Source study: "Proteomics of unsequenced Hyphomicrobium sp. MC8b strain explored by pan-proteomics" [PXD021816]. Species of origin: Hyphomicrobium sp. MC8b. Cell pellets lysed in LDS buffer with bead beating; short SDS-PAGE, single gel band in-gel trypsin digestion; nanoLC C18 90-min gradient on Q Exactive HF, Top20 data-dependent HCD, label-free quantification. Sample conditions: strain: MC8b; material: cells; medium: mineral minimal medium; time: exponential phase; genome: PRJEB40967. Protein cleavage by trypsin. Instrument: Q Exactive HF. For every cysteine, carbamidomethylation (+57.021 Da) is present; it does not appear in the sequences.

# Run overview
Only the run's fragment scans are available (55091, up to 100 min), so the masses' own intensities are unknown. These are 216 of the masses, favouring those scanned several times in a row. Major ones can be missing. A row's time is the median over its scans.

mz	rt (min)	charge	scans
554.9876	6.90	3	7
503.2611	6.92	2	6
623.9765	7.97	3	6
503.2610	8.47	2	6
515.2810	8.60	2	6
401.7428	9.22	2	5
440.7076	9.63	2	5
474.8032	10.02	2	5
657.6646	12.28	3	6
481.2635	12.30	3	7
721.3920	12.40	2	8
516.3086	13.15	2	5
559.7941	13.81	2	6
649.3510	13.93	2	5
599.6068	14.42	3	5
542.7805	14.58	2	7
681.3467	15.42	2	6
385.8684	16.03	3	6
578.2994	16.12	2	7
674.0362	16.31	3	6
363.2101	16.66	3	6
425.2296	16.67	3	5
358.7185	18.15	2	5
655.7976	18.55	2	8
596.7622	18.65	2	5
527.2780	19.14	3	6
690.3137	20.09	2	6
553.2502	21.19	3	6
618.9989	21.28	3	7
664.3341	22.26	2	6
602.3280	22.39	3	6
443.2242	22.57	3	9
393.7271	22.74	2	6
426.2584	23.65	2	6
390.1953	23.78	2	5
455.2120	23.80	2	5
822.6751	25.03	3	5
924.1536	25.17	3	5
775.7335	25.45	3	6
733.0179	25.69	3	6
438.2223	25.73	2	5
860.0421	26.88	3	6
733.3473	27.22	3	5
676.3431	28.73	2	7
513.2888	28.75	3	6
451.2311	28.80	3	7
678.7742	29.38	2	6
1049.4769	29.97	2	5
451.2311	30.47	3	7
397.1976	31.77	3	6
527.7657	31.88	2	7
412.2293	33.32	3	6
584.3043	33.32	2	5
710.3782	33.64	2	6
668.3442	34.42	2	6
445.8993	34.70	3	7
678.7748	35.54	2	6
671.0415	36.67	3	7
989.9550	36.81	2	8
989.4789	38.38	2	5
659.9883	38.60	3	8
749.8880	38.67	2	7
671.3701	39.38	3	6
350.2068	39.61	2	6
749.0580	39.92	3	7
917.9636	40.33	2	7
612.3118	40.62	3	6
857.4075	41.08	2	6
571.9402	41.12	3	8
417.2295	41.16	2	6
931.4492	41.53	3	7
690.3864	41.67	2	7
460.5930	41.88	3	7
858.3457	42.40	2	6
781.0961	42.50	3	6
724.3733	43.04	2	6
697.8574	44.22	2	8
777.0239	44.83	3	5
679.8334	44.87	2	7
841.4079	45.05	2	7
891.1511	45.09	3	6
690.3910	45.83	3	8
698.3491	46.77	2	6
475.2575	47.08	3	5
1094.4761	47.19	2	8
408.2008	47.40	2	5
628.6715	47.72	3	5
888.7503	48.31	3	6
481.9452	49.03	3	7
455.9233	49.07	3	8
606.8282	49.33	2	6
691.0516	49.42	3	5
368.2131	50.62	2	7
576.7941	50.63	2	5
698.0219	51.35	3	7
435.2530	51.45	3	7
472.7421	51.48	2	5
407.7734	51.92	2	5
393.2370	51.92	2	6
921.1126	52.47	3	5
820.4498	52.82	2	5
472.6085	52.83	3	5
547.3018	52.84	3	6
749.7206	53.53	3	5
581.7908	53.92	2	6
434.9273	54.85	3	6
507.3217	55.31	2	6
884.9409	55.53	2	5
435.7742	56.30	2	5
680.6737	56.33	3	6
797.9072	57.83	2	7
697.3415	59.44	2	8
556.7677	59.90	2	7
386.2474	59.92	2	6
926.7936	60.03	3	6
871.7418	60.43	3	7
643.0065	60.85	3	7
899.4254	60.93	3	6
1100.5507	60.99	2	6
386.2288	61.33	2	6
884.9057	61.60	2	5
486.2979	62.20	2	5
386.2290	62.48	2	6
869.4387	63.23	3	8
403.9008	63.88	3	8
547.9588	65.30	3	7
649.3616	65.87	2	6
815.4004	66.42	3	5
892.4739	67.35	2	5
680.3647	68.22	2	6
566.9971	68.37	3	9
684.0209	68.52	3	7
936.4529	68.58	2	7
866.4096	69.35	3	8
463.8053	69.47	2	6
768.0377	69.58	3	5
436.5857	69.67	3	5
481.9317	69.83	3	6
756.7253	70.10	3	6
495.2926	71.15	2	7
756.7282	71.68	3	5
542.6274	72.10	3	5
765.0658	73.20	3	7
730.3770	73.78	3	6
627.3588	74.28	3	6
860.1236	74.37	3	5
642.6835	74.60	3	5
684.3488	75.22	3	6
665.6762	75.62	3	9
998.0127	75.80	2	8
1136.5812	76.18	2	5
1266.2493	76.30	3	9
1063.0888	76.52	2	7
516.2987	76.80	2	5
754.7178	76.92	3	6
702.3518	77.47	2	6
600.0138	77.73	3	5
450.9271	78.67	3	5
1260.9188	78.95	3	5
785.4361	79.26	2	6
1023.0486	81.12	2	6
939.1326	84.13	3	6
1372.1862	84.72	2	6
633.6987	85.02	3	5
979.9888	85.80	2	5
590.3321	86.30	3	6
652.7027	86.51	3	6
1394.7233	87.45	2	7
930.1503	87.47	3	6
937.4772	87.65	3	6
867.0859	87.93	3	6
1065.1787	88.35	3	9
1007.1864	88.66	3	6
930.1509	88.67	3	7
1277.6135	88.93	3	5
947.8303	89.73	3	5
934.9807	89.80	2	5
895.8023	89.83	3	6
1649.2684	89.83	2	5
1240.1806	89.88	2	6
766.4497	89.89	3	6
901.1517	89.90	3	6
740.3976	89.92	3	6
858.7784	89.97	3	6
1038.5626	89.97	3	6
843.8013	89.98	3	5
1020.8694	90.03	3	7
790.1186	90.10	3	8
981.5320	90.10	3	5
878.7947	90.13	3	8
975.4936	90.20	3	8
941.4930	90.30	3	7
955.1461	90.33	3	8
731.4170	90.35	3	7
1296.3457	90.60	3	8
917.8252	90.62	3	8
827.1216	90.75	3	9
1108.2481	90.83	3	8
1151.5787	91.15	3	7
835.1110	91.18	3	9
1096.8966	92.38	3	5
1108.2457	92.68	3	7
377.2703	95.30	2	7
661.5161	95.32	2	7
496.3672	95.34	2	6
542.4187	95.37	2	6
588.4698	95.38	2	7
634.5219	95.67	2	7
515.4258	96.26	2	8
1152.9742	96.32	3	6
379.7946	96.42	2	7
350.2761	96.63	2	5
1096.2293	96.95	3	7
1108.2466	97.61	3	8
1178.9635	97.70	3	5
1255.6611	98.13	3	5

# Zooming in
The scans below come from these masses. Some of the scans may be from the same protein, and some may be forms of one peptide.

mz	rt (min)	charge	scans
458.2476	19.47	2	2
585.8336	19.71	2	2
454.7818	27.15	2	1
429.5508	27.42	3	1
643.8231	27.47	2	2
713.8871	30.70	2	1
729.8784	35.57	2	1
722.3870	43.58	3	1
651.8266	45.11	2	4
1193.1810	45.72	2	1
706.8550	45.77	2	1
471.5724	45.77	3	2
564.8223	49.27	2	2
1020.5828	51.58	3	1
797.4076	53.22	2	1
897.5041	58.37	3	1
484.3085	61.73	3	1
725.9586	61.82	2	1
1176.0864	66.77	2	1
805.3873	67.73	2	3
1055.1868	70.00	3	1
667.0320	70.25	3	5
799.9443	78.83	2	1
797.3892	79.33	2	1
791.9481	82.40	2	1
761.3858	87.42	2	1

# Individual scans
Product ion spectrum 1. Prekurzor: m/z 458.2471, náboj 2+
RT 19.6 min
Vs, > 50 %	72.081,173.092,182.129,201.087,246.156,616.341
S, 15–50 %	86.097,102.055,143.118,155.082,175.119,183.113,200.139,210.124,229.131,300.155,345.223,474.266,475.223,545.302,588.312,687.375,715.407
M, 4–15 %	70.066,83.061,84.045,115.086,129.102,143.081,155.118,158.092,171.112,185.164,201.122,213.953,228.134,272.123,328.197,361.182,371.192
Likeliest peptide: AEVAAEVAR - 99%
From: Bifunctional protein FolD (folD, A0A1I7NS64, Hyphomicrobium facile)
Assignments:
- 72.081: Imm-V
- 84.045: Imm-E-H2O
- 102.055: Imm-E
- 115.086: int AA-CO
- 143.081: int AA
- 143.118: int VA-CO
- 158.092: y(1)-NH3
- 171.112: int VA
- 173.092: a(2)
- 175.119: y(1)
- 201.087: b(2)
- 229.131: y(2)-NH3
- 246.156: y(2)
- 272.123: int AAE
- 300.155: b(3)
- 328.197: y(3)-NH3
- 345.223: y(3)
- 371.192: b(4)
- 474.266: y(4)
- 545.302: y(5)
- 616.341: y(6)
- 715.407: y(7)

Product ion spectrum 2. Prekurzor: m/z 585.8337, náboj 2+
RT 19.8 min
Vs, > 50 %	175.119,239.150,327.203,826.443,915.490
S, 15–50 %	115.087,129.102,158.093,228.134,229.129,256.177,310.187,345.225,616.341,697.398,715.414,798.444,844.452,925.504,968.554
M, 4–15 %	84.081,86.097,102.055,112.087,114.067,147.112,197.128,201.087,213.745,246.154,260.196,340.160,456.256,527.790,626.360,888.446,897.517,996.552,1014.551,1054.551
Compared with scan 1, the neutral mass is about 255.17 Da heavier. Recurring here: that scan's y(1), y(2), y(3), y(6) and y(7). Shifted by that mass: that scan's b(2) to 456.256 (b(4) here), b(4) to 626.360 (b(6) here).
Likeliest peptide: VRAEVAAEVAR - 99%
From: Bifunctional protein FolD (folD, A0A1I7NS64, Hyphomicrobium facile)
Assignments:
- 102.055: Imm-E
- 112.087: Imm-R-NH3
- 158.093: y(1)-NH3
- 175.119: y(1)
- 201.087: int AE
- 229.129: y(2)-NH3
- 239.150: b(2)-NH3
- 246.154: y(2)
- 256.177: b(2)
- 310.187: b(3)-NH3
- 345.225: y(3)
- 456.256: b(4)
- 527.790: y(10)-NH3++
- 616.341: y(6)
- 626.360: b(6)
- 697.398: b(7)
- 715.414: y(7)
- 798.444: a(8)
- 826.443: b(8)
- 844.452: y(8)
- 897.517: a(9)
- 915.490: y(9)
- 925.504: b(9)
- 968.554: a(10)
- 996.552: b(10)

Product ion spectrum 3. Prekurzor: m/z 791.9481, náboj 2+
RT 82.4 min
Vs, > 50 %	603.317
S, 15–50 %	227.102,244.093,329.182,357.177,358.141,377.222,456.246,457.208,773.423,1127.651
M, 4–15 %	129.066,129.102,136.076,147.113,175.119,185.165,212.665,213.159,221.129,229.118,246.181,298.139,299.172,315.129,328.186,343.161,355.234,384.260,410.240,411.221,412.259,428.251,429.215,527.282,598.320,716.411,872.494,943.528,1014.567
Likeliest peptide: GADLVIAAVGIPEMVK - 99%
From: Bifunctional protein FolD (folD, A0A1I7NS64, Hyphomicrobium facile)
Assignments:
- 129.066: b(2)
- 129.102: y(1)-H2O
- 147.113: y(1)
- 185.165: int LV-CO
- 213.159: int LV
- 227.102: int PE
- 229.118: int DL
- 244.093: b(3)
- 246.181: y(2)
- 299.172: int AAVG
- 328.186: int DLV
- 329.182: a(4)
- 355.234: int VIAA
- 357.177: b(4)
- 358.141: int PEM
- 377.222: y(3)
- 428.251: a(5)
- 456.246: b(5)
- 457.208: int PEMV
- 603.317: y(5)
- 773.423: y(7)
- 872.494: y(8)
- 943.528: y(9)
- 1014.567: y(10)
- 1127.651: y(11)

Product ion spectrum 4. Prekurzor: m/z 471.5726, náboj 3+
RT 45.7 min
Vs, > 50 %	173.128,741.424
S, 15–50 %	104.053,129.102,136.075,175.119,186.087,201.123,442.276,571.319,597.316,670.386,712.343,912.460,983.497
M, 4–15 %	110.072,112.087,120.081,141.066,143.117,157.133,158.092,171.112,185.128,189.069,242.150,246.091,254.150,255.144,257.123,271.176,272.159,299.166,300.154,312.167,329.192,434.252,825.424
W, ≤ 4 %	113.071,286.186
Likeliest peptide: MGGAIASIDYMKR - 99%
From: (R)-ethylmalonyl-CoA mutase (SAMN04488557_0097, A0A1I7MTN2, Hyphomicrobium facile)
Assignments:
- 104.053: Imm-M
- 112.087: Imm-R-NH3
- 136.075: Imm-Y
- 158.092: y(1)-NH3
- 175.119: y(1)
- 186.087: int GGA
- 189.069: b(2)
- 242.150: int GAI
- 246.091: b(3)
- 254.150: int IAS-H2O
- 272.159: int IAS
- 286.186: y(2)-NH3
- 434.252: y(3)
- 597.316: y(4)
- 712.343: y(5)
- 825.424: y(6)
- 912.460: y(7)
- 983.497: y(8)

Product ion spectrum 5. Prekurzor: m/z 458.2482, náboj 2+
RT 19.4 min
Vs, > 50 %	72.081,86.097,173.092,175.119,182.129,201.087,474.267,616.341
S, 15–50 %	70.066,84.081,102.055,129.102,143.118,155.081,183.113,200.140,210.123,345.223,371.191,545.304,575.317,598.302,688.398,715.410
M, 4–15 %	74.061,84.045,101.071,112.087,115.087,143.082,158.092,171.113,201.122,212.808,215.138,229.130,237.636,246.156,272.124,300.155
The same precursor as scan 1 and at about the same time. Recurring here: scan 1's b(4), y(1), y(2), y(3), y(4), y(5), y(6) and y(7).
Likeliest peptide: AEVAAEVAR - 99%
From: Bifunctional protein FolD (folD, A0A1I7NS64, Hyphomicrobium facile)
Assignments:
- 72.081: Imm-V
- 84.045: Imm-E-H2O
- 102.055: Imm-E
- 112.087: Imm-R-NH3
- 115.087: int AA-CO
- 143.082: int AA
- 143.118: int VA-CO
- 158.092: y(1)-NH3
- 171.113: int VA
- 173.092: a(2)
- 175.119: y(1)
- 201.087: b(2)
- 229.130: y(2)-NH3
- 237.636: y(4)++
- 246.156: y(2)
- 272.124: int AAE
- 300.155: b(3)
- 345.223: y(3)
- 371.191: b(4)
- 474.267: y(4)
- 545.304: y(5)
- 616.341: y(6)
- 715.410: y(7)

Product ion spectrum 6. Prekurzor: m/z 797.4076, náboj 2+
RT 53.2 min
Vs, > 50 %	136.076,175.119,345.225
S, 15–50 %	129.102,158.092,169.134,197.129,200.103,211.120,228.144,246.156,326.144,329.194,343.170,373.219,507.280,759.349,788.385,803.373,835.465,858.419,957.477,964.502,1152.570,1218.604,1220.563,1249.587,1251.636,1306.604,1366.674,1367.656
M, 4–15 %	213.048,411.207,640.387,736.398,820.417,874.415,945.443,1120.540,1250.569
Likeliest peptide: ARDVGMEVVYEGIR - 99%
From: a variant or close relative of (R)-ethylmalonyl-CoA mutase (SAMN04488557_0097, A0A1I7MTN2, Hyphomicrobium facile)
Assignments:
- 136.076: Imm-Y
- 158.092: y(1)-NH3
- 175.119: y(1)
- 211.120: b(2)-NH3
- 228.144: b(2)
- 326.144: b(3)-NH3
- 343.170: b(3)
- 345.225: y(3)
- 736.398: y(6)
- 759.349: b(7)
- 835.465: y(7)
- 858.419: b(8)
- 957.477: b(9)
- 964.502: y(8)
- 1120.540: b(10)
- 1152.570: y(10)
- 1249.587: b(11)
- 1251.636: y(11)
- 1306.604: b(12)
- 1366.674: y(12)

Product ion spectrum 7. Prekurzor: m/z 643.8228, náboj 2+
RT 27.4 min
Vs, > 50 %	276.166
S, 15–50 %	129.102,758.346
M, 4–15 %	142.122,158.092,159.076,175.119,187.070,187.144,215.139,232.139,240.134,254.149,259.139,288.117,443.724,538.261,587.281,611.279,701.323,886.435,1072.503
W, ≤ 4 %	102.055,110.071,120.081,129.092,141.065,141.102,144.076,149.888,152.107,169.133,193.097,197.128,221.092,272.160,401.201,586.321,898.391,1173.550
Likeliest peptide: LTGEKGYFDTR - 99%
From: Tol-Pal system protein TolB (tolB, A0A1I7MZV6, Hyphomicrobium facile)
Assignments:
- 102.055: Imm-E
- 120.081: Imm-F
- 141.065: int TG-H2O
- 158.092: y(1)-NH3
- 159.076: int TG
- 175.119: y(1)
- 187.070: int GE
- 187.144: a(2)
- 193.097: int GY-CO
- 197.128: b(2)-H2O
- 215.139: b(2)
- 221.092: int GY
- 254.149: b(3)-H2O
- 259.139: y(2)-NH3
- 272.160: b(3)
- 276.166: y(2)
- 288.117: int TGE
- 401.201: b(4)
- 443.724: y(7)++
- 538.261: y(4)
- 586.321: b(6)
- 587.281: y(10)++
- 701.323: y(5)
- 758.346: y(6)
- 886.435: y(7)
- 1072.503: y(9)
- 1173.550: y(10)

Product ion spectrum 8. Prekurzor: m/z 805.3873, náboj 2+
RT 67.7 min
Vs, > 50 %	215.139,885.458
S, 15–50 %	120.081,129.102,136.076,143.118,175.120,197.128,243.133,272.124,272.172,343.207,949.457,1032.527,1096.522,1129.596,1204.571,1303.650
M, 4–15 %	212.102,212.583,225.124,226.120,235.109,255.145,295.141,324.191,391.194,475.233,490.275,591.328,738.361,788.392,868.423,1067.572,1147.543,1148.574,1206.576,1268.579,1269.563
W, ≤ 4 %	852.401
Likeliest peptide: ELVGDFPNM[Oxidation]TFAPR - 99%
From: Tol-Pal system protein TolB (tolB, A0A1I7MZV6, Hyphomicrobium facile)
Assignments:
- 120.081: Imm-F
- 175.120: y(1)
- 212.102: int PN
- 215.139: a(2)
- 225.124: b(2)-H2O
- 243.133: b(2)
- 255.145: y(2)-NH3
- 272.124: int VGD
- 272.172: y(2)
- 324.191: b(3)-H2O
- 343.207: y(3)
- 475.233: y(8)++
- 490.275: y(4)
- 591.328: y(5)
- 738.361: y(6)
- 852.401: y(7)
- 885.458: y(8)-CH4SO
- 949.457: y(8)
- 1032.527: y(9)-CH4SO
- 1096.522: y(9)
- 1204.571: y(11)-CH4SO
- 1268.579: y(11)
- 1303.650: y(12)-CH4SO

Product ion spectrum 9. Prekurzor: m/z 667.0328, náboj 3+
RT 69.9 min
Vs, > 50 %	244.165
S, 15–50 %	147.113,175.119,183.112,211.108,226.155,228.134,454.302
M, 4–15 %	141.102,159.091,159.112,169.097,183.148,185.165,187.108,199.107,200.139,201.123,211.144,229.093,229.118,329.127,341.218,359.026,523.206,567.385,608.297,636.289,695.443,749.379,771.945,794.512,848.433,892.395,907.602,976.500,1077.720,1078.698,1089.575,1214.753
Likeliest peptide: LNNDPACHGILVQLPLPK - 99%
From: a variant or close relative of Bifunctional protein FolD (folD, A0A1I7NS64, Hyphomicrobium facile)
Assignments:
- 141.102: int PA-CO
- 147.113: y(1)
- 169.097: int PA
- 183.148: int LP-CO
- 200.139: a(2)
- 211.108: b(2)-NH3
- 211.144: int LP
- 226.155: y(2)-H2O
- 228.134: b(2)
- 229.093: int NN
- 244.165: y(2)
- 329.127: int PAC
- 341.218: int LVQ
- 454.302: y(4)
- 523.206: int PACHG
- 567.385: y(5)
- 636.289: int PACHGI
- 695.443: y(6)
- 771.945: y(14)++
- 794.512: y(7)
- 907.602: y(8)
- 1214.753: y(11)

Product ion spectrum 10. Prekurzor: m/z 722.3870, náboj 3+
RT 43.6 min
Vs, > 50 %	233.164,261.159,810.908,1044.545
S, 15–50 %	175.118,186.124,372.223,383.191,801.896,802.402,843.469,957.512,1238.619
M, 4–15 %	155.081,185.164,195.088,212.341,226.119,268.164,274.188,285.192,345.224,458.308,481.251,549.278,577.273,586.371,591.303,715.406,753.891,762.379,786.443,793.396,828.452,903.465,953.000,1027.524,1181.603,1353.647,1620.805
Likeliest peptide: FLVGKPGLDGHSNGAEQIAVR - 99%
From: (R)-ethylmalonyl-CoA mutase (SAMN04488557_0097, A0A1I7MTN2, Hyphomicrobium facile)
Assignments:
- 155.081: int PG
- 175.118: y(1)
- 186.124: int GK
- 195.088: int GH
- 233.164: a(2)
- 261.159: b(2)
- 268.164: int PGL
- 274.188: y(2)
- 285.192: int VGK
- 345.224: y(3)
- 383.191: int PGLD
- 458.308: y(4)
- 577.273: int PGLDGH
- 586.371: y(5)
- 591.303: y(11)++
- 715.406: y(6)
- 762.379: y(15)++
- 786.443: y(7)
- 801.896: y(16)-H2O++
- 802.402: y(16)-NH3++
- 810.908: y(16)++
- 843.469: y(8)
- 903.465: y(18)++
- 953.000: y(19)++
- 957.512: y(9)
- 1027.524: y(10)-NH3
- 1044.545: y(10)
- 1181.603: y(11)
- 1238.619: y(12)
- 1353.647: y(13)
- 1620.805: y(16)

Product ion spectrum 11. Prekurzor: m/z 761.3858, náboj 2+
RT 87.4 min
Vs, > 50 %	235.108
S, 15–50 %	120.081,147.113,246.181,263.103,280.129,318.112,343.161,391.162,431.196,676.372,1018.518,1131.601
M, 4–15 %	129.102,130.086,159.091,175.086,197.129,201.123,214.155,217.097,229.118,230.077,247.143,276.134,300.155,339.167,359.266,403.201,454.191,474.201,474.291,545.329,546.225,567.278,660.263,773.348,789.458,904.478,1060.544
Likeliest peptide: DFQLNDIMADIVK - 99%
From: (R)-ethylmalonyl-CoA mutase (SAMN04488557_0097, A0A1I7MTN2, Hyphomicrobium facile)
Assignments:
- 120.081: Imm-F
- 129.102: y(1)-H2O
- 130.086: y(1)-NH3
- 147.113: y(1)
- 201.123: int DI-CO
- 229.118: int DI
- 230.077: int ND
- 235.108: a(2)
- 246.181: y(2)
- 263.103: b(2)
- 276.134: int FQ
- 300.155: int ADI
- 318.112: int MAD
- 343.161: int LND
- 359.266: y(3)
- 391.162: b(3)
- 431.196: int DIMA
- 474.201: int NDIM
- 474.291: y(4)
- 545.329: y(5)
- 676.372: y(6)
- 789.458: y(7)
- 904.478: y(8)
- 1018.518: y(9)
- 1131.601: y(10)

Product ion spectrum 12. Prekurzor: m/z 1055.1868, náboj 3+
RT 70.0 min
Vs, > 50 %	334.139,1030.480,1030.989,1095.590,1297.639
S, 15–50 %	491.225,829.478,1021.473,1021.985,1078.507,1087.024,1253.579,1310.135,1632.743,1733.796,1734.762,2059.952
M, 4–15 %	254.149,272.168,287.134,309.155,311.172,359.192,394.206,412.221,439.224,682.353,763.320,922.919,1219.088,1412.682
Likeliest peptide: GQTGLSIAFDLPTQTGYDSDHELARGEVGK at M+1 - 90%
From: (R)-ethylmalonyl-CoA mutase (SAMN04488557_0097, A0A1I7MTN2, Hyphomicrobium facile)
Assignments:
- 287.134: b(3)
- 334.139: int AFD
- 359.192: int TGLS
- 439.224: b(5)-H2O
- 829.478: y(8)
- 922.919: y(17)-NH3++
- 1021.473: y(19)-H2O++
- 1021.985: y(19)-NH3++
- 1030.480: y(19)++
- 1030.989: y(19)++ isotope
- 1078.507: y(20)-NH3++
- 1087.024: y(20)++
- 1095.590: y(10)
- 1253.579: y(23)++
- 1297.639: y(12)
- 1310.135: y(24)++
- 1412.682: y(13)
- 1632.743: y(15)
- 1733.796: y(16)
- 2059.952: y(19)

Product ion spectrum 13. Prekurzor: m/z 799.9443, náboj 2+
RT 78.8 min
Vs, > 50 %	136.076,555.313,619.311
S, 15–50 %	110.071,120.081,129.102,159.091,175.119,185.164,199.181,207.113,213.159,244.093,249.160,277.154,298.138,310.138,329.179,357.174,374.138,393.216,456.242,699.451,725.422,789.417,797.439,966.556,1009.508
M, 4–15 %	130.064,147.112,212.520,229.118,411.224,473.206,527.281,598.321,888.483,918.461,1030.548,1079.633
Compared with scan 3, this peptide measures about 15.99 Da heavier. The peaks in common include scan 3's b(3), b(4), b(5) and y(1). Moved by the same mass: scan 3's y(3) to 393.216, y(5) to 619.311, y(7) to 789.417, y(8) to 888.483, y(10) to 1030.548.
Likeliest peptide: GADLVIAAVGIPEM[Oxidation]VK - 99%
From: Bifunctional protein FolD (folD, A0A1I7NS64, Hyphomicrobium facile)
Assignments:
- 129.102: y(1)-H2O
- 147.112: y(1)
- 244.093: b(3)
- 329.179: a(4)
- 357.174: b(4)
- 374.138: int PEM[Oxidation]
- 393.216: y(3)
- 456.242: b(5)
- 473.206: int PEM[Oxidation]V
- 555.313: y(5)-CH4SO
- 619.311: y(5)
- 725.422: y(7)-CH4SO
- 789.417: y(7)
- 888.483: y(8)
- 966.556: y(10)-CH4SO
- 1030.548: y(10)

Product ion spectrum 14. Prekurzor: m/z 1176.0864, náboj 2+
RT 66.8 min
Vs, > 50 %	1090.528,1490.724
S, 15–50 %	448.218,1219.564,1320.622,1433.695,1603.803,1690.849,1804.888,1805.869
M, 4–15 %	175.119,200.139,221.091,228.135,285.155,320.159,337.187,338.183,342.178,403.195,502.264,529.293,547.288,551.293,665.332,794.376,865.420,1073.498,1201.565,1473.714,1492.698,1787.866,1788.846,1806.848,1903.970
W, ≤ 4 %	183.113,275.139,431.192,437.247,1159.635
Likeliest peptide: YGVQVNSLGLTEPQAENNVYR - 99%
From: (R)-ethylmalonyl-CoA mutase (SAMN04488557_0097, A0A1I7MTN2, Hyphomicrobium facile)
Assignments:
- 175.119: y(1)
- 200.139: int VQ-CO
- 221.091: b(2)
- 228.135: int VQ
- 285.155: int GVQ
- 320.159: b(3)
- 338.183: y(2)
- 342.178: int QVN
- 431.192: b(4)-NH3
- 437.247: y(3)
- 448.218: b(4)
- 547.288: b(5)
- 551.293: y(4)
- 665.332: y(5)
- 794.376: y(6)
- 865.420: y(7)
- 1073.498: y(9)-NH3
- 1090.528: y(9)
- 1201.565: y(10)-H2O
- 1219.564: y(10)
- 1320.622: y(11)
- 1433.695: y(12)
- 1473.714: y(13)-NH3
- 1490.724: y(13)
- 1603.803: y(14)
- 1690.849: y(15)
- 1787.866: y(16)-NH3
- 1804.888: y(16)
- 1903.970: y(17)

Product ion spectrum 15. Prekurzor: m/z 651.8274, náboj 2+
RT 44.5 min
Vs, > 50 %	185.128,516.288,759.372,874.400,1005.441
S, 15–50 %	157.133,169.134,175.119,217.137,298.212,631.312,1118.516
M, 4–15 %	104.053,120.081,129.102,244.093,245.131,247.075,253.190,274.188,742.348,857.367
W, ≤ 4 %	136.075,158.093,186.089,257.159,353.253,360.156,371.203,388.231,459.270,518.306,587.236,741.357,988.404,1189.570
Likeliest peptide: LAIMDQDGANVR - 99%
From: Tol-Pal system protein TolB (tolB, A0A1I7MZV6, Hyphomicrobium facile)
Assignments:
- 104.053: Imm-M
- 157.133: a(2)
- 158.093: y(1)-NH3
- 175.119: y(1)
- 185.128: b(2)
- 186.089: int AN
- 217.137: int IM-CO
- 244.093: int DQ
- 245.131: int IM
- 247.075: int MD
- 257.159: y(2)-NH3
- 274.188: y(2)
- 298.212: b(3)
- 360.156: int IMD
- 371.203: y(3)-NH3
- 388.231: y(3)
- 459.270: y(4)
- 516.288: y(5)
- 631.312: y(6)
- 741.357: y(7)-H2O
- 742.348: y(7)-NH3
- 759.372: y(7)
- 857.367: y(8)-NH3
- 874.400: y(8)
- 988.404: y(9)-NH3
- 1005.441: y(9)
- 1118.516: y(10)
- 1189.570: y(11)

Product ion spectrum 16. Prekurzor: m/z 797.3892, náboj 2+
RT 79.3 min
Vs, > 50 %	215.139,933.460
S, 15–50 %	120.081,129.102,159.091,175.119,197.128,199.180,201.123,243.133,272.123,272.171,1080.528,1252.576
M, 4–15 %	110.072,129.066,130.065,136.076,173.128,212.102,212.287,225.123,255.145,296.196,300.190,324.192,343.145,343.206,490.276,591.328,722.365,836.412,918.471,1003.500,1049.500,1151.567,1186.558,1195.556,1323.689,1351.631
Against scan 8, the neutral mass is about 16.00 Da lighter. Recurring here: that scan's b(2), y(1), y(2), y(3), y(4) and y(5). Moved by the same mass: that scan's y(6) to 722.365, y(7) to 836.412, y(8) to 933.460, y(9) to 1080.528, y(11) to 1252.576.
Likeliest peptide: ELVGDFPNMTFAPR - 99%
From: Tol-Pal system protein TolB (tolB, A0A1I7MZV6, Hyphomicrobium facile)
Assignments:
- 120.081: Imm-F
- 175.119: y(1)
- 212.102: int PN
- 215.139: a(2)
- 225.123: b(2)-H2O
- 243.133: b(2)
- 255.145: y(2)-NH3
- 272.123: int VGD
- 272.171: y(2)
- 324.192: b(3)-H2O
- 343.145: int PNM
- 343.206: y(3)
- 490.276: y(4)
- 591.328: y(5)
- 722.365: y(6)
- 836.412: y(7)
- 933.460: y(8)
- 1080.528: y(9)
- 1195.556: y(10)
- 1252.576: y(11)
- 1351.631: y(12)

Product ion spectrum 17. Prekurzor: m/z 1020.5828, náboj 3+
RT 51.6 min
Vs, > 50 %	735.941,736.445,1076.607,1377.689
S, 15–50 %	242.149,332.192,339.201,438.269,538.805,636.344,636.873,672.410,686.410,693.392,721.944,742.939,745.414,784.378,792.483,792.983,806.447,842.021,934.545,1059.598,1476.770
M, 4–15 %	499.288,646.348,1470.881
Likeliest peptide: LQKEHGLKPGLAVVLVGEDPASKVYVANK - 90%
From: Bifunctional protein FolD (folD, A0A1I7NS64, Hyphomicrobium facile)
Assignments:
- 242.149: b(2)
- 332.192: y(3)
- 339.201: int PGLA
- 438.269: int PGLAV
- 499.288: b(4)
- 538.805: y(10)++
- 636.344: b(5)
- 636.873: b(12)++
- 686.410: b(13)++
- 693.392: y(6)
- 735.941: b(14)++
- 736.445: b(14)++ isotope
- 792.483: b(15)++
- 806.447: b(7)
- 842.021: b(16)++
- 934.545: b(8)
- 1076.607: y(10)
- 1377.689: y(13)
- 1470.881: b(14)
- 1476.770: y(14)

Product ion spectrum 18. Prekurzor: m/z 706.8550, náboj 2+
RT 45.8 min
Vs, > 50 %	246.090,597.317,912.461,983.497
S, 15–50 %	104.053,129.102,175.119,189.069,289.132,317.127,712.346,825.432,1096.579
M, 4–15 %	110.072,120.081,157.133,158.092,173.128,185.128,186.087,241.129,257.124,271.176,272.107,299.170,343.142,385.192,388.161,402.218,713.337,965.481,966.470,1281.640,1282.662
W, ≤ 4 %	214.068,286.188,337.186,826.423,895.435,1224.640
The same neutral mass as scan 4, at another charge and at about the same time. Recurring here: scan 4's b(2), b(3), y(1), y(4), y(5), y(6), y(7) and y(8).
Likeliest peptide: MGGAIASIDYMKR - 99%
From: (R)-ethylmalonyl-CoA mutase (SAMN04488557_0097, A0A1I7MTN2, Hyphomicrobium facile)
Assignments:
- 104.053: Imm-M
- 157.133: int AI-CO
- 158.092: y(1)-NH3
- 175.119: y(1)
- 185.128: int AI
- 186.087: int GGA
- 189.069: b(2)
- 246.090: b(3)
- 286.188: y(2)-NH3
- 289.132: a(4)
- 299.170: int GGAI
- 317.127: b(4)
- 597.317: y(4)
- 712.346: y(5)
- 825.432: y(6)
- 895.435: y(7)-NH3
- 912.461: y(7)
- 965.481: y(8)-H2O
- 966.470: y(8)-NH3
- 983.497: y(8)
- 1096.579: y(9)
- 1224.640: y(11)

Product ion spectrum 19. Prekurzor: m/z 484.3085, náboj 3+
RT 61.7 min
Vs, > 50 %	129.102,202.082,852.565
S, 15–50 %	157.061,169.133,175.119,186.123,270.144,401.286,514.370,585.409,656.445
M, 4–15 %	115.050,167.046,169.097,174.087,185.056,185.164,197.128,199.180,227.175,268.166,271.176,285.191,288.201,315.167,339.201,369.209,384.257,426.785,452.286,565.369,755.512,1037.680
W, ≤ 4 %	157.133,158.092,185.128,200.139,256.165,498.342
Likeliest peptide: SNIVGKPVAALLLR - 99%
From: Bifunctional protein FolD (folD, A0A1I7NS64, Hyphomicrobium facile)
Assignments:
- 157.133: int AL-CO
- 158.092: y(1)-NH3
- 169.133: int PV-CO
- 174.087: a(2)
- 175.119: y(1)
- 185.056: b(2)-NH3
- 185.128: int AL
- 186.123: int GK
- 197.128: int PV
- 199.180: int LL-CO
- 202.082: b(2)
- 227.175: int LL
- 256.165: int AAL
- 268.166: int PVA
- 271.176: y(2)-NH3
- 285.191: int VGK
- 288.201: y(2)
- 315.167: b(3)
- 339.201: int PVAA
- 384.257: y(3)-NH3
- 401.286: y(3)
- 426.785: y(8)++
- 452.286: int PVAAL
- 514.370: y(4)
- 565.369: int PVAALL
- 585.409: y(5)
- 656.445: y(6)
- 755.512: y(7)
- 852.565: y(8)
- 1037.680: y(10)

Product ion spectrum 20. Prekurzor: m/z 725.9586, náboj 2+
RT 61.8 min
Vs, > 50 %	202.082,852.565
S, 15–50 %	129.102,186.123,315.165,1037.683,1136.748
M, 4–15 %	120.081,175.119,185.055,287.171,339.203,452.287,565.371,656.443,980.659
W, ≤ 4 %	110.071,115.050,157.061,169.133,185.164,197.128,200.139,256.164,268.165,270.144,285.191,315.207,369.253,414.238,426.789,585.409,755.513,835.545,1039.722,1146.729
Same neutral mass as scan 19, in a different charge state and at about the same time. Recurring here: scan 19's b(3), y(1), y(5), y(6), y(7), y(8), y(8)++ and y(10).
Likeliest peptide: SNIVGKPVAALLLR - 99%
From: Bifunctional protein FolD (folD, A0A1I7NS64, Hyphomicrobium facile)
Assignments:
- 169.133: int PV-CO
- 175.119: y(1)
- 185.055: b(2)-NH3
- 186.123: int GK
- 197.128: int PV
- 202.082: b(2)
- 256.164: int AAL
- 268.165: int PVA
- 285.191: int VGK
- 287.171: a(3)
- 315.165: b(3)
- 339.203: int PVAA
- 414.238: b(4)
- 426.789: y(8)++
- 452.287: int PVAAL
- 565.371: int PVAALL
- 585.409: y(5)
- 656.443: y(6)
- 755.513: y(7)
- 835.545: y(8)-NH3
- 852.565: y(8)
- 980.659: y(9)
- 1037.683: y(10)
- 1136.748: y(11)

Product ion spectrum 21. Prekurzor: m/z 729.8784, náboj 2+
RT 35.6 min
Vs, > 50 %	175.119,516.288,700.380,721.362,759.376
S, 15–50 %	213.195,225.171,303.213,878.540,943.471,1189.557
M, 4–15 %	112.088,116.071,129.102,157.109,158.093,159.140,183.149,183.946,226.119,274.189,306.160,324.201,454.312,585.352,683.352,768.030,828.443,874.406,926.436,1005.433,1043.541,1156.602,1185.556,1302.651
Relative to scan 15, the neutral mass is about 156.10 Da heavier. Shared peaks include scan 15's y(1), y(2), y(5), y(7), y(8), y(9) and y(11). Shifted by that mass: that scan's b(3) to 454.312 (b(4) here).
Likeliest peptide: RLAIMDQDGANVR - 99%
From: Tol-Pal system protein TolB (tolB, A0A1I7MZV6, Hyphomicrobium facile)
Assignments:
- 112.088: Imm-R-NH3
- 157.109: y(1)-H2O
- 158.093: y(1)-NH3
- 175.119: y(1)
- 274.189: y(2)
- 324.201: b(3)-NH3
- 454.312: b(4)
- 516.288: y(5)
- 585.352: b(5)
- 683.352: b(6)-NH3
- 700.380: b(6)
- 721.362: precursor-NH3++
- 759.376: y(7)
- 828.443: b(7)
- 874.406: y(8)
- 926.436: b(8)-NH3
- 943.471: b(8)
- 1005.433: y(9)
- 1185.556: b(11)
- 1189.557: y(11)
- 1302.651: y(12)

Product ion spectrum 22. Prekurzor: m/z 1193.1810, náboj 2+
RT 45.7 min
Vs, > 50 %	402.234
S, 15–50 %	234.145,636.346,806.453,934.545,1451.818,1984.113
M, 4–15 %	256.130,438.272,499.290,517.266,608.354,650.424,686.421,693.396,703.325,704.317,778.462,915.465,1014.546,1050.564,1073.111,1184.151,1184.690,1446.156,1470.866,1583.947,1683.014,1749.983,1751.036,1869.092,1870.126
Against scan 17, the neutral mass is about 674.38 Da lighter. Shared peaks include that scan's b(4), b(5), b(7), b(8), b(13)++ and b(14). Shifted by that mass: scan 17's y(10) to 402.234 (y(4) here), y(13) to 703.325 (y(7) here).
Likeliest peptide: LQKEHGLKPGLAVVLVGEDPASK - 99%
From: Bifunctional protein FolD (folD, A0A1I7NS64, Hyphomicrobium facile)
Assignments:
- 234.145: y(2)
- 256.130: int PAS
- 402.234: y(4)
- 438.272: int PGLAV
- 499.290: b(4)
- 517.266: y(5)
- 608.354: a(5)
- 636.346: b(5)
- 686.421: b(13)++
- 703.325: y(7)
- 806.453: b(7)
- 915.465: y(9)
- 934.545: b(8)
- 1014.546: y(10)
- 1184.151: precursor-H2O++
- 1184.690: b(11)-NH3
- 1451.818: y(15)
- 1470.866: b(14)
- 1583.947: b(15)
- 1683.014: b(16)
- 1749.983: y(18)
- 1869.092: b(18)
- 1984.113: b(19)

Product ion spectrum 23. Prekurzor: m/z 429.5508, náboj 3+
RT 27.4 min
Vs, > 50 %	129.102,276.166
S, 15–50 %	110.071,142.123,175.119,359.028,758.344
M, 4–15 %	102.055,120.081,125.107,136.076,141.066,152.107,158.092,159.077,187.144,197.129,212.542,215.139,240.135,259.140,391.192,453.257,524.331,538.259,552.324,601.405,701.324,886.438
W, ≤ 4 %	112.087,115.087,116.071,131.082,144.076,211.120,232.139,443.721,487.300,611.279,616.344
The same neutral mass as scan 7, in a different charge state and at about the same time. The peaks in common include that scan's b(2), y(1), y(2), y(4), y(5), y(6), y(7) and y(7)++.
Likeliest peptide: LTGEKGYFDTR - 99%
From: Tol-Pal system protein TolB (tolB, A0A1I7MZV6, Hyphomicrobium facile)
Assignments:
- 102.055: Imm-E
- 112.087: Imm-R-NH3
- 120.081: Imm-F
- 131.082: int TG-CO
- 136.076: Imm-Y
- 141.066: int TG-H2O
- 158.092: y(1)-NH3
- 159.077: int TG
- 175.119: y(1)
- 187.144: a(2)
- 197.129: b(2)-H2O
- 215.139: b(2)
- 259.140: y(2)-NH3
- 276.166: y(2)
- 391.192: y(3)
- 443.721: y(7)++
- 538.259: y(4)
- 701.324: y(5)
- 758.344: y(6)
- 886.438: y(7)

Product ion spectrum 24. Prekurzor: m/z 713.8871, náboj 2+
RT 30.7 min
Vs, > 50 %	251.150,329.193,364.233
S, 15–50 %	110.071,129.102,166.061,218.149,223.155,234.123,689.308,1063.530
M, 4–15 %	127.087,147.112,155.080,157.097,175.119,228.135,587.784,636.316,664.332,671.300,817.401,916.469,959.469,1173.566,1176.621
Likeliest peptide: IHLFVKGPDSDAK - 99%
From: Methenyltetrahydromethanopterin cyclohydrolase (mch, N0BBM5, Hyphomicrobium denitrificans)
Assignments:
- 110.071: Imm-H
- 127.087: int GP-CO
- 129.102: y(1)-H2O
- 147.112: y(1)
- 155.080: int GP
- 218.149: y(2)
- 223.155: a(2)
- 251.150: b(2)
- 364.233: b(3)
- 671.300: y(7)-H2O
- 689.308: y(7)
- 817.401: y(8)
- 916.469: y(9)
- 1063.530: y(10)
- 1176.621: y(11)

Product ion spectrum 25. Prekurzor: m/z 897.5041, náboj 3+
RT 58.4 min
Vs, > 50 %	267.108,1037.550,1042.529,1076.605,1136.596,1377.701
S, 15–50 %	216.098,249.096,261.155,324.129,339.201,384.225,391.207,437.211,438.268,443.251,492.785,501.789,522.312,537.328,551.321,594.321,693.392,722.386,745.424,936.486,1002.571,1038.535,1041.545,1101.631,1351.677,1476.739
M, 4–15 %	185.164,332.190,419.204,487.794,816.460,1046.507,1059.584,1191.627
Compared with scan 17, this peptide measures about 369.24 Da lighter. Recurring here: that scan's y(3), y(6), y(10) and y(13). Shifted by that mass, divided by the ion's charge: that scan's b(5) to 267.108 (b(2) here), b(7) to 437.211 (b(4) here), b(13)++ to 501.789 (b(10)++ here), b(14) to 1101.631 (b(11) here), b(14)++ to 551.321 (b(11)++ here).
Likeliest peptide: EHGLKPGLAVVLVGEDPASKVYVANK - 90%
From: Bifunctional protein FolD (folD, A0A1I7NS64, Hyphomicrobium facile)
Assignments:
- 249.096: b(2)-H2O
- 261.155: y(2)
- 267.108: b(2)
- 324.129: b(3)
- 332.190: y(3)
- 339.201: int PGLA
- 384.225: int PASK
- 419.204: b(4)-H2O
- 437.211: b(4)
- 438.268: int PGLAV
- 443.251: b(9)-H2O++
- 492.785: b(10)-H2O++
- 501.789: b(10)++
- 551.321: b(11)++
- 594.321: y(5)
- 693.392: y(6)
- 1002.571: b(10)
- 1059.584: y(10)-NH3
- 1076.605: y(10)
- 1101.631: b(11)
- 1191.627: y(11)
- 1377.701: y(13)

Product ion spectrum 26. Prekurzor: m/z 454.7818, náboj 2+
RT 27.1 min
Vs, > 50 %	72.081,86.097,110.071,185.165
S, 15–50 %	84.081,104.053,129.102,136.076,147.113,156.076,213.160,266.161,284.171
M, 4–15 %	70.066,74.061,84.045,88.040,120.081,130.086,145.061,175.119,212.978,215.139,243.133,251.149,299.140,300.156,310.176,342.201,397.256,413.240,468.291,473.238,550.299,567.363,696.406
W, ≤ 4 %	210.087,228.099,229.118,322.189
Likeliest peptide: VLEVAIHK - 99%
From: Methenyltetrahydromethanopterin cyclohydrolase (mch, N0BBM5, Hyphomicrobium denitrificans)
Assignments:
- 72.081: Imm-V
- 84.045: Imm-E-H2O
- 84.081: Imm-K-NH3
- 86.097: Imm-L/I
- 110.071: Imm-H
- 129.102: y(1)-H2O
- 130.086: y(1)-NH3
- 147.113: y(1)
- 185.165: a(2)
- 213.160: b(2)
- 215.139: int LE-CO
- 229.118: int EV
- 243.133: int LE
- 251.149: int IH
- 266.161: y(2)-H2O
- 284.171: y(2)
- 300.156: int EVA
- 322.189: int AIH
- 342.201: b(3)
- 397.256: y(3)
- 413.240: int LEVA
- 468.291: y(4)
- 567.363: y(5)
- 696.406: y(6)

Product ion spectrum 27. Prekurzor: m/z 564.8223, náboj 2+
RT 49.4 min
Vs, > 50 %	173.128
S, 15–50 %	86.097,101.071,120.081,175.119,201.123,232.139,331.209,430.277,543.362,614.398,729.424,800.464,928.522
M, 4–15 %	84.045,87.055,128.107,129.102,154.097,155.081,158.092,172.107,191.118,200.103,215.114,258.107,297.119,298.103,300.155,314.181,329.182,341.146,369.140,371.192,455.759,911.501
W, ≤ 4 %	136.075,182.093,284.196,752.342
Likeliest peptide: SIQADALVVGR - 99%
From: Tol-Pal system protein TolB (tolB, A0A1I7MZV6, Hyphomicrobium facile)
Assignments:
- 84.045: Imm-Q-NH3
- 86.097: Imm-L/I
- 101.071: Imm-Q
- 158.092: y(1)-NH3
- 172.107: int QA-CO
- 173.128: a(2)
- 175.119: y(1)
- 200.103: int QA
- 201.123: b(2)
- 215.114: y(2)-NH3
- 232.139: y(2)
- 258.107: int ADA
- 284.196: int ALV
- 300.155: int DAL
- 314.181: y(3)-NH3
- 329.182: b(3)
- 331.209: y(3)
- 371.192: int ADAL
- 430.277: y(4)
- 455.759: y(9)-H2O++
- 543.362: y(5)
- 614.398: y(6)
- 729.424: y(7)
- 800.464: y(8)
- 911.501: y(9)-NH3
- 928.522: y(9)

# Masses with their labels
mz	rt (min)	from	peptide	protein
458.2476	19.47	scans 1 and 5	AEVAAEVAR	folD
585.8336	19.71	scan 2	VRAEVAAEVAR	folD
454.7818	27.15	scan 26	VLEVAIHK	mch
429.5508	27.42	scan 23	LTGEKGYFDTR	tolB
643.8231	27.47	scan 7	LTGEKGYFDTR	tolB
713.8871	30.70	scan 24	IHLFVKGPDSDAK	mch
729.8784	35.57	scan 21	RLAIMDQDGANVR	tolB
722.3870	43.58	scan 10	FLVGKPGLDGHSNGAEQIAVR	(R)-ethylmalonyl-CoA mutase (A0A1I7MTN2)
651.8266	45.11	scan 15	LAIMDQDGANVR	tolB
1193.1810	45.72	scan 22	LQKEHGLKPGLAVVLVGEDPASK	folD
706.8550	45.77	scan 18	MGGAIASIDYMKR	(R)-ethylmalonyl-CoA mutase (A0A1I7MTN2)
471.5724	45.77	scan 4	MGGAIASIDYMKR	(R)-ethylmalonyl-CoA mutase (A0A1I7MTN2)
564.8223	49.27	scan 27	SIQADALVVGR	tolB
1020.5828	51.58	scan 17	LQKEHGLKPGLAVVLVGEDPASKVYVANK	folD
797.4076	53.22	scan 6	ARDVGMEVVYEGIR	a variant or close relative of (R)-ethylmalonyl-CoA mutase (A0A1I7MTN2)
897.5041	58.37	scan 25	EHGLKPGLAVVLVGEDPASKVYVANK	folD
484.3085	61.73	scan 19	SNIVGKPVAALLLR	folD
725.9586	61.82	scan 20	SNIVGKPVAALLLR	folD
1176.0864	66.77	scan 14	YGVQVNSLGLTEPQAENNVYR	(R)-ethylmalonyl-CoA mutase (A0A1I7MTN2)
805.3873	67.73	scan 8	ELVGDFPNM[Oxidation]TFAPR	tolB
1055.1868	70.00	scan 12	GQTGLSIAFDLPTQTGYDSDHELARGEVGK at M+1	(R)-ethylmalonyl-CoA mutase (A0A1I7MTN2)
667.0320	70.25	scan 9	LNNDPACHGILVQLPLPK	a variant or close relative of folD
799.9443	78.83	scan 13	GADLVIAAVGIPEM[Oxidation]VK	folD
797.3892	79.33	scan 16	ELVGDFPNMTFAPR	tolB
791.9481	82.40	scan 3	GADLVIAAVGIPEMVK	folD
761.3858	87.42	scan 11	DFQLNDIMADIVK	(R)-ethylmalonyl-CoA mutase (A0A1I7MTN2)

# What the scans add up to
- Scans 1, 2, 3, 5, 9, 13, 17, 19, 20, 22 and 25: 8 peptides of Bifunctional protein FolD (folD, A0A1I7NS64, Hyphomicrobium facile) or of its close relatives.
- Scans 4, 6, 10, 11, 12, 14 and 18: 6 peptides of (R)-ethylmalonyl-CoA mutase (SAMN04488557_0097, A0A1I7MTN2, Hyphomicrobium facile) or of its close relatives.
- Scans 7, 8, 15, 16, 21, 23 and 27: 5 peptides of Tol-Pal system protein TolB (tolB, A0A1I7MZV6, Hyphomicrobium facile). These scans cover residues 105-115, 166-176, 192-204 and 248-261 of its 445 residues.
- Scans 24 and 26: 2 peptides of Methenyltetrahydromethanopterin cyclohydrolase (mch, N0BBM5, Hyphomicrobium denitrificans). These scans cover residues 190-197 and 241-253 of its 321 residues.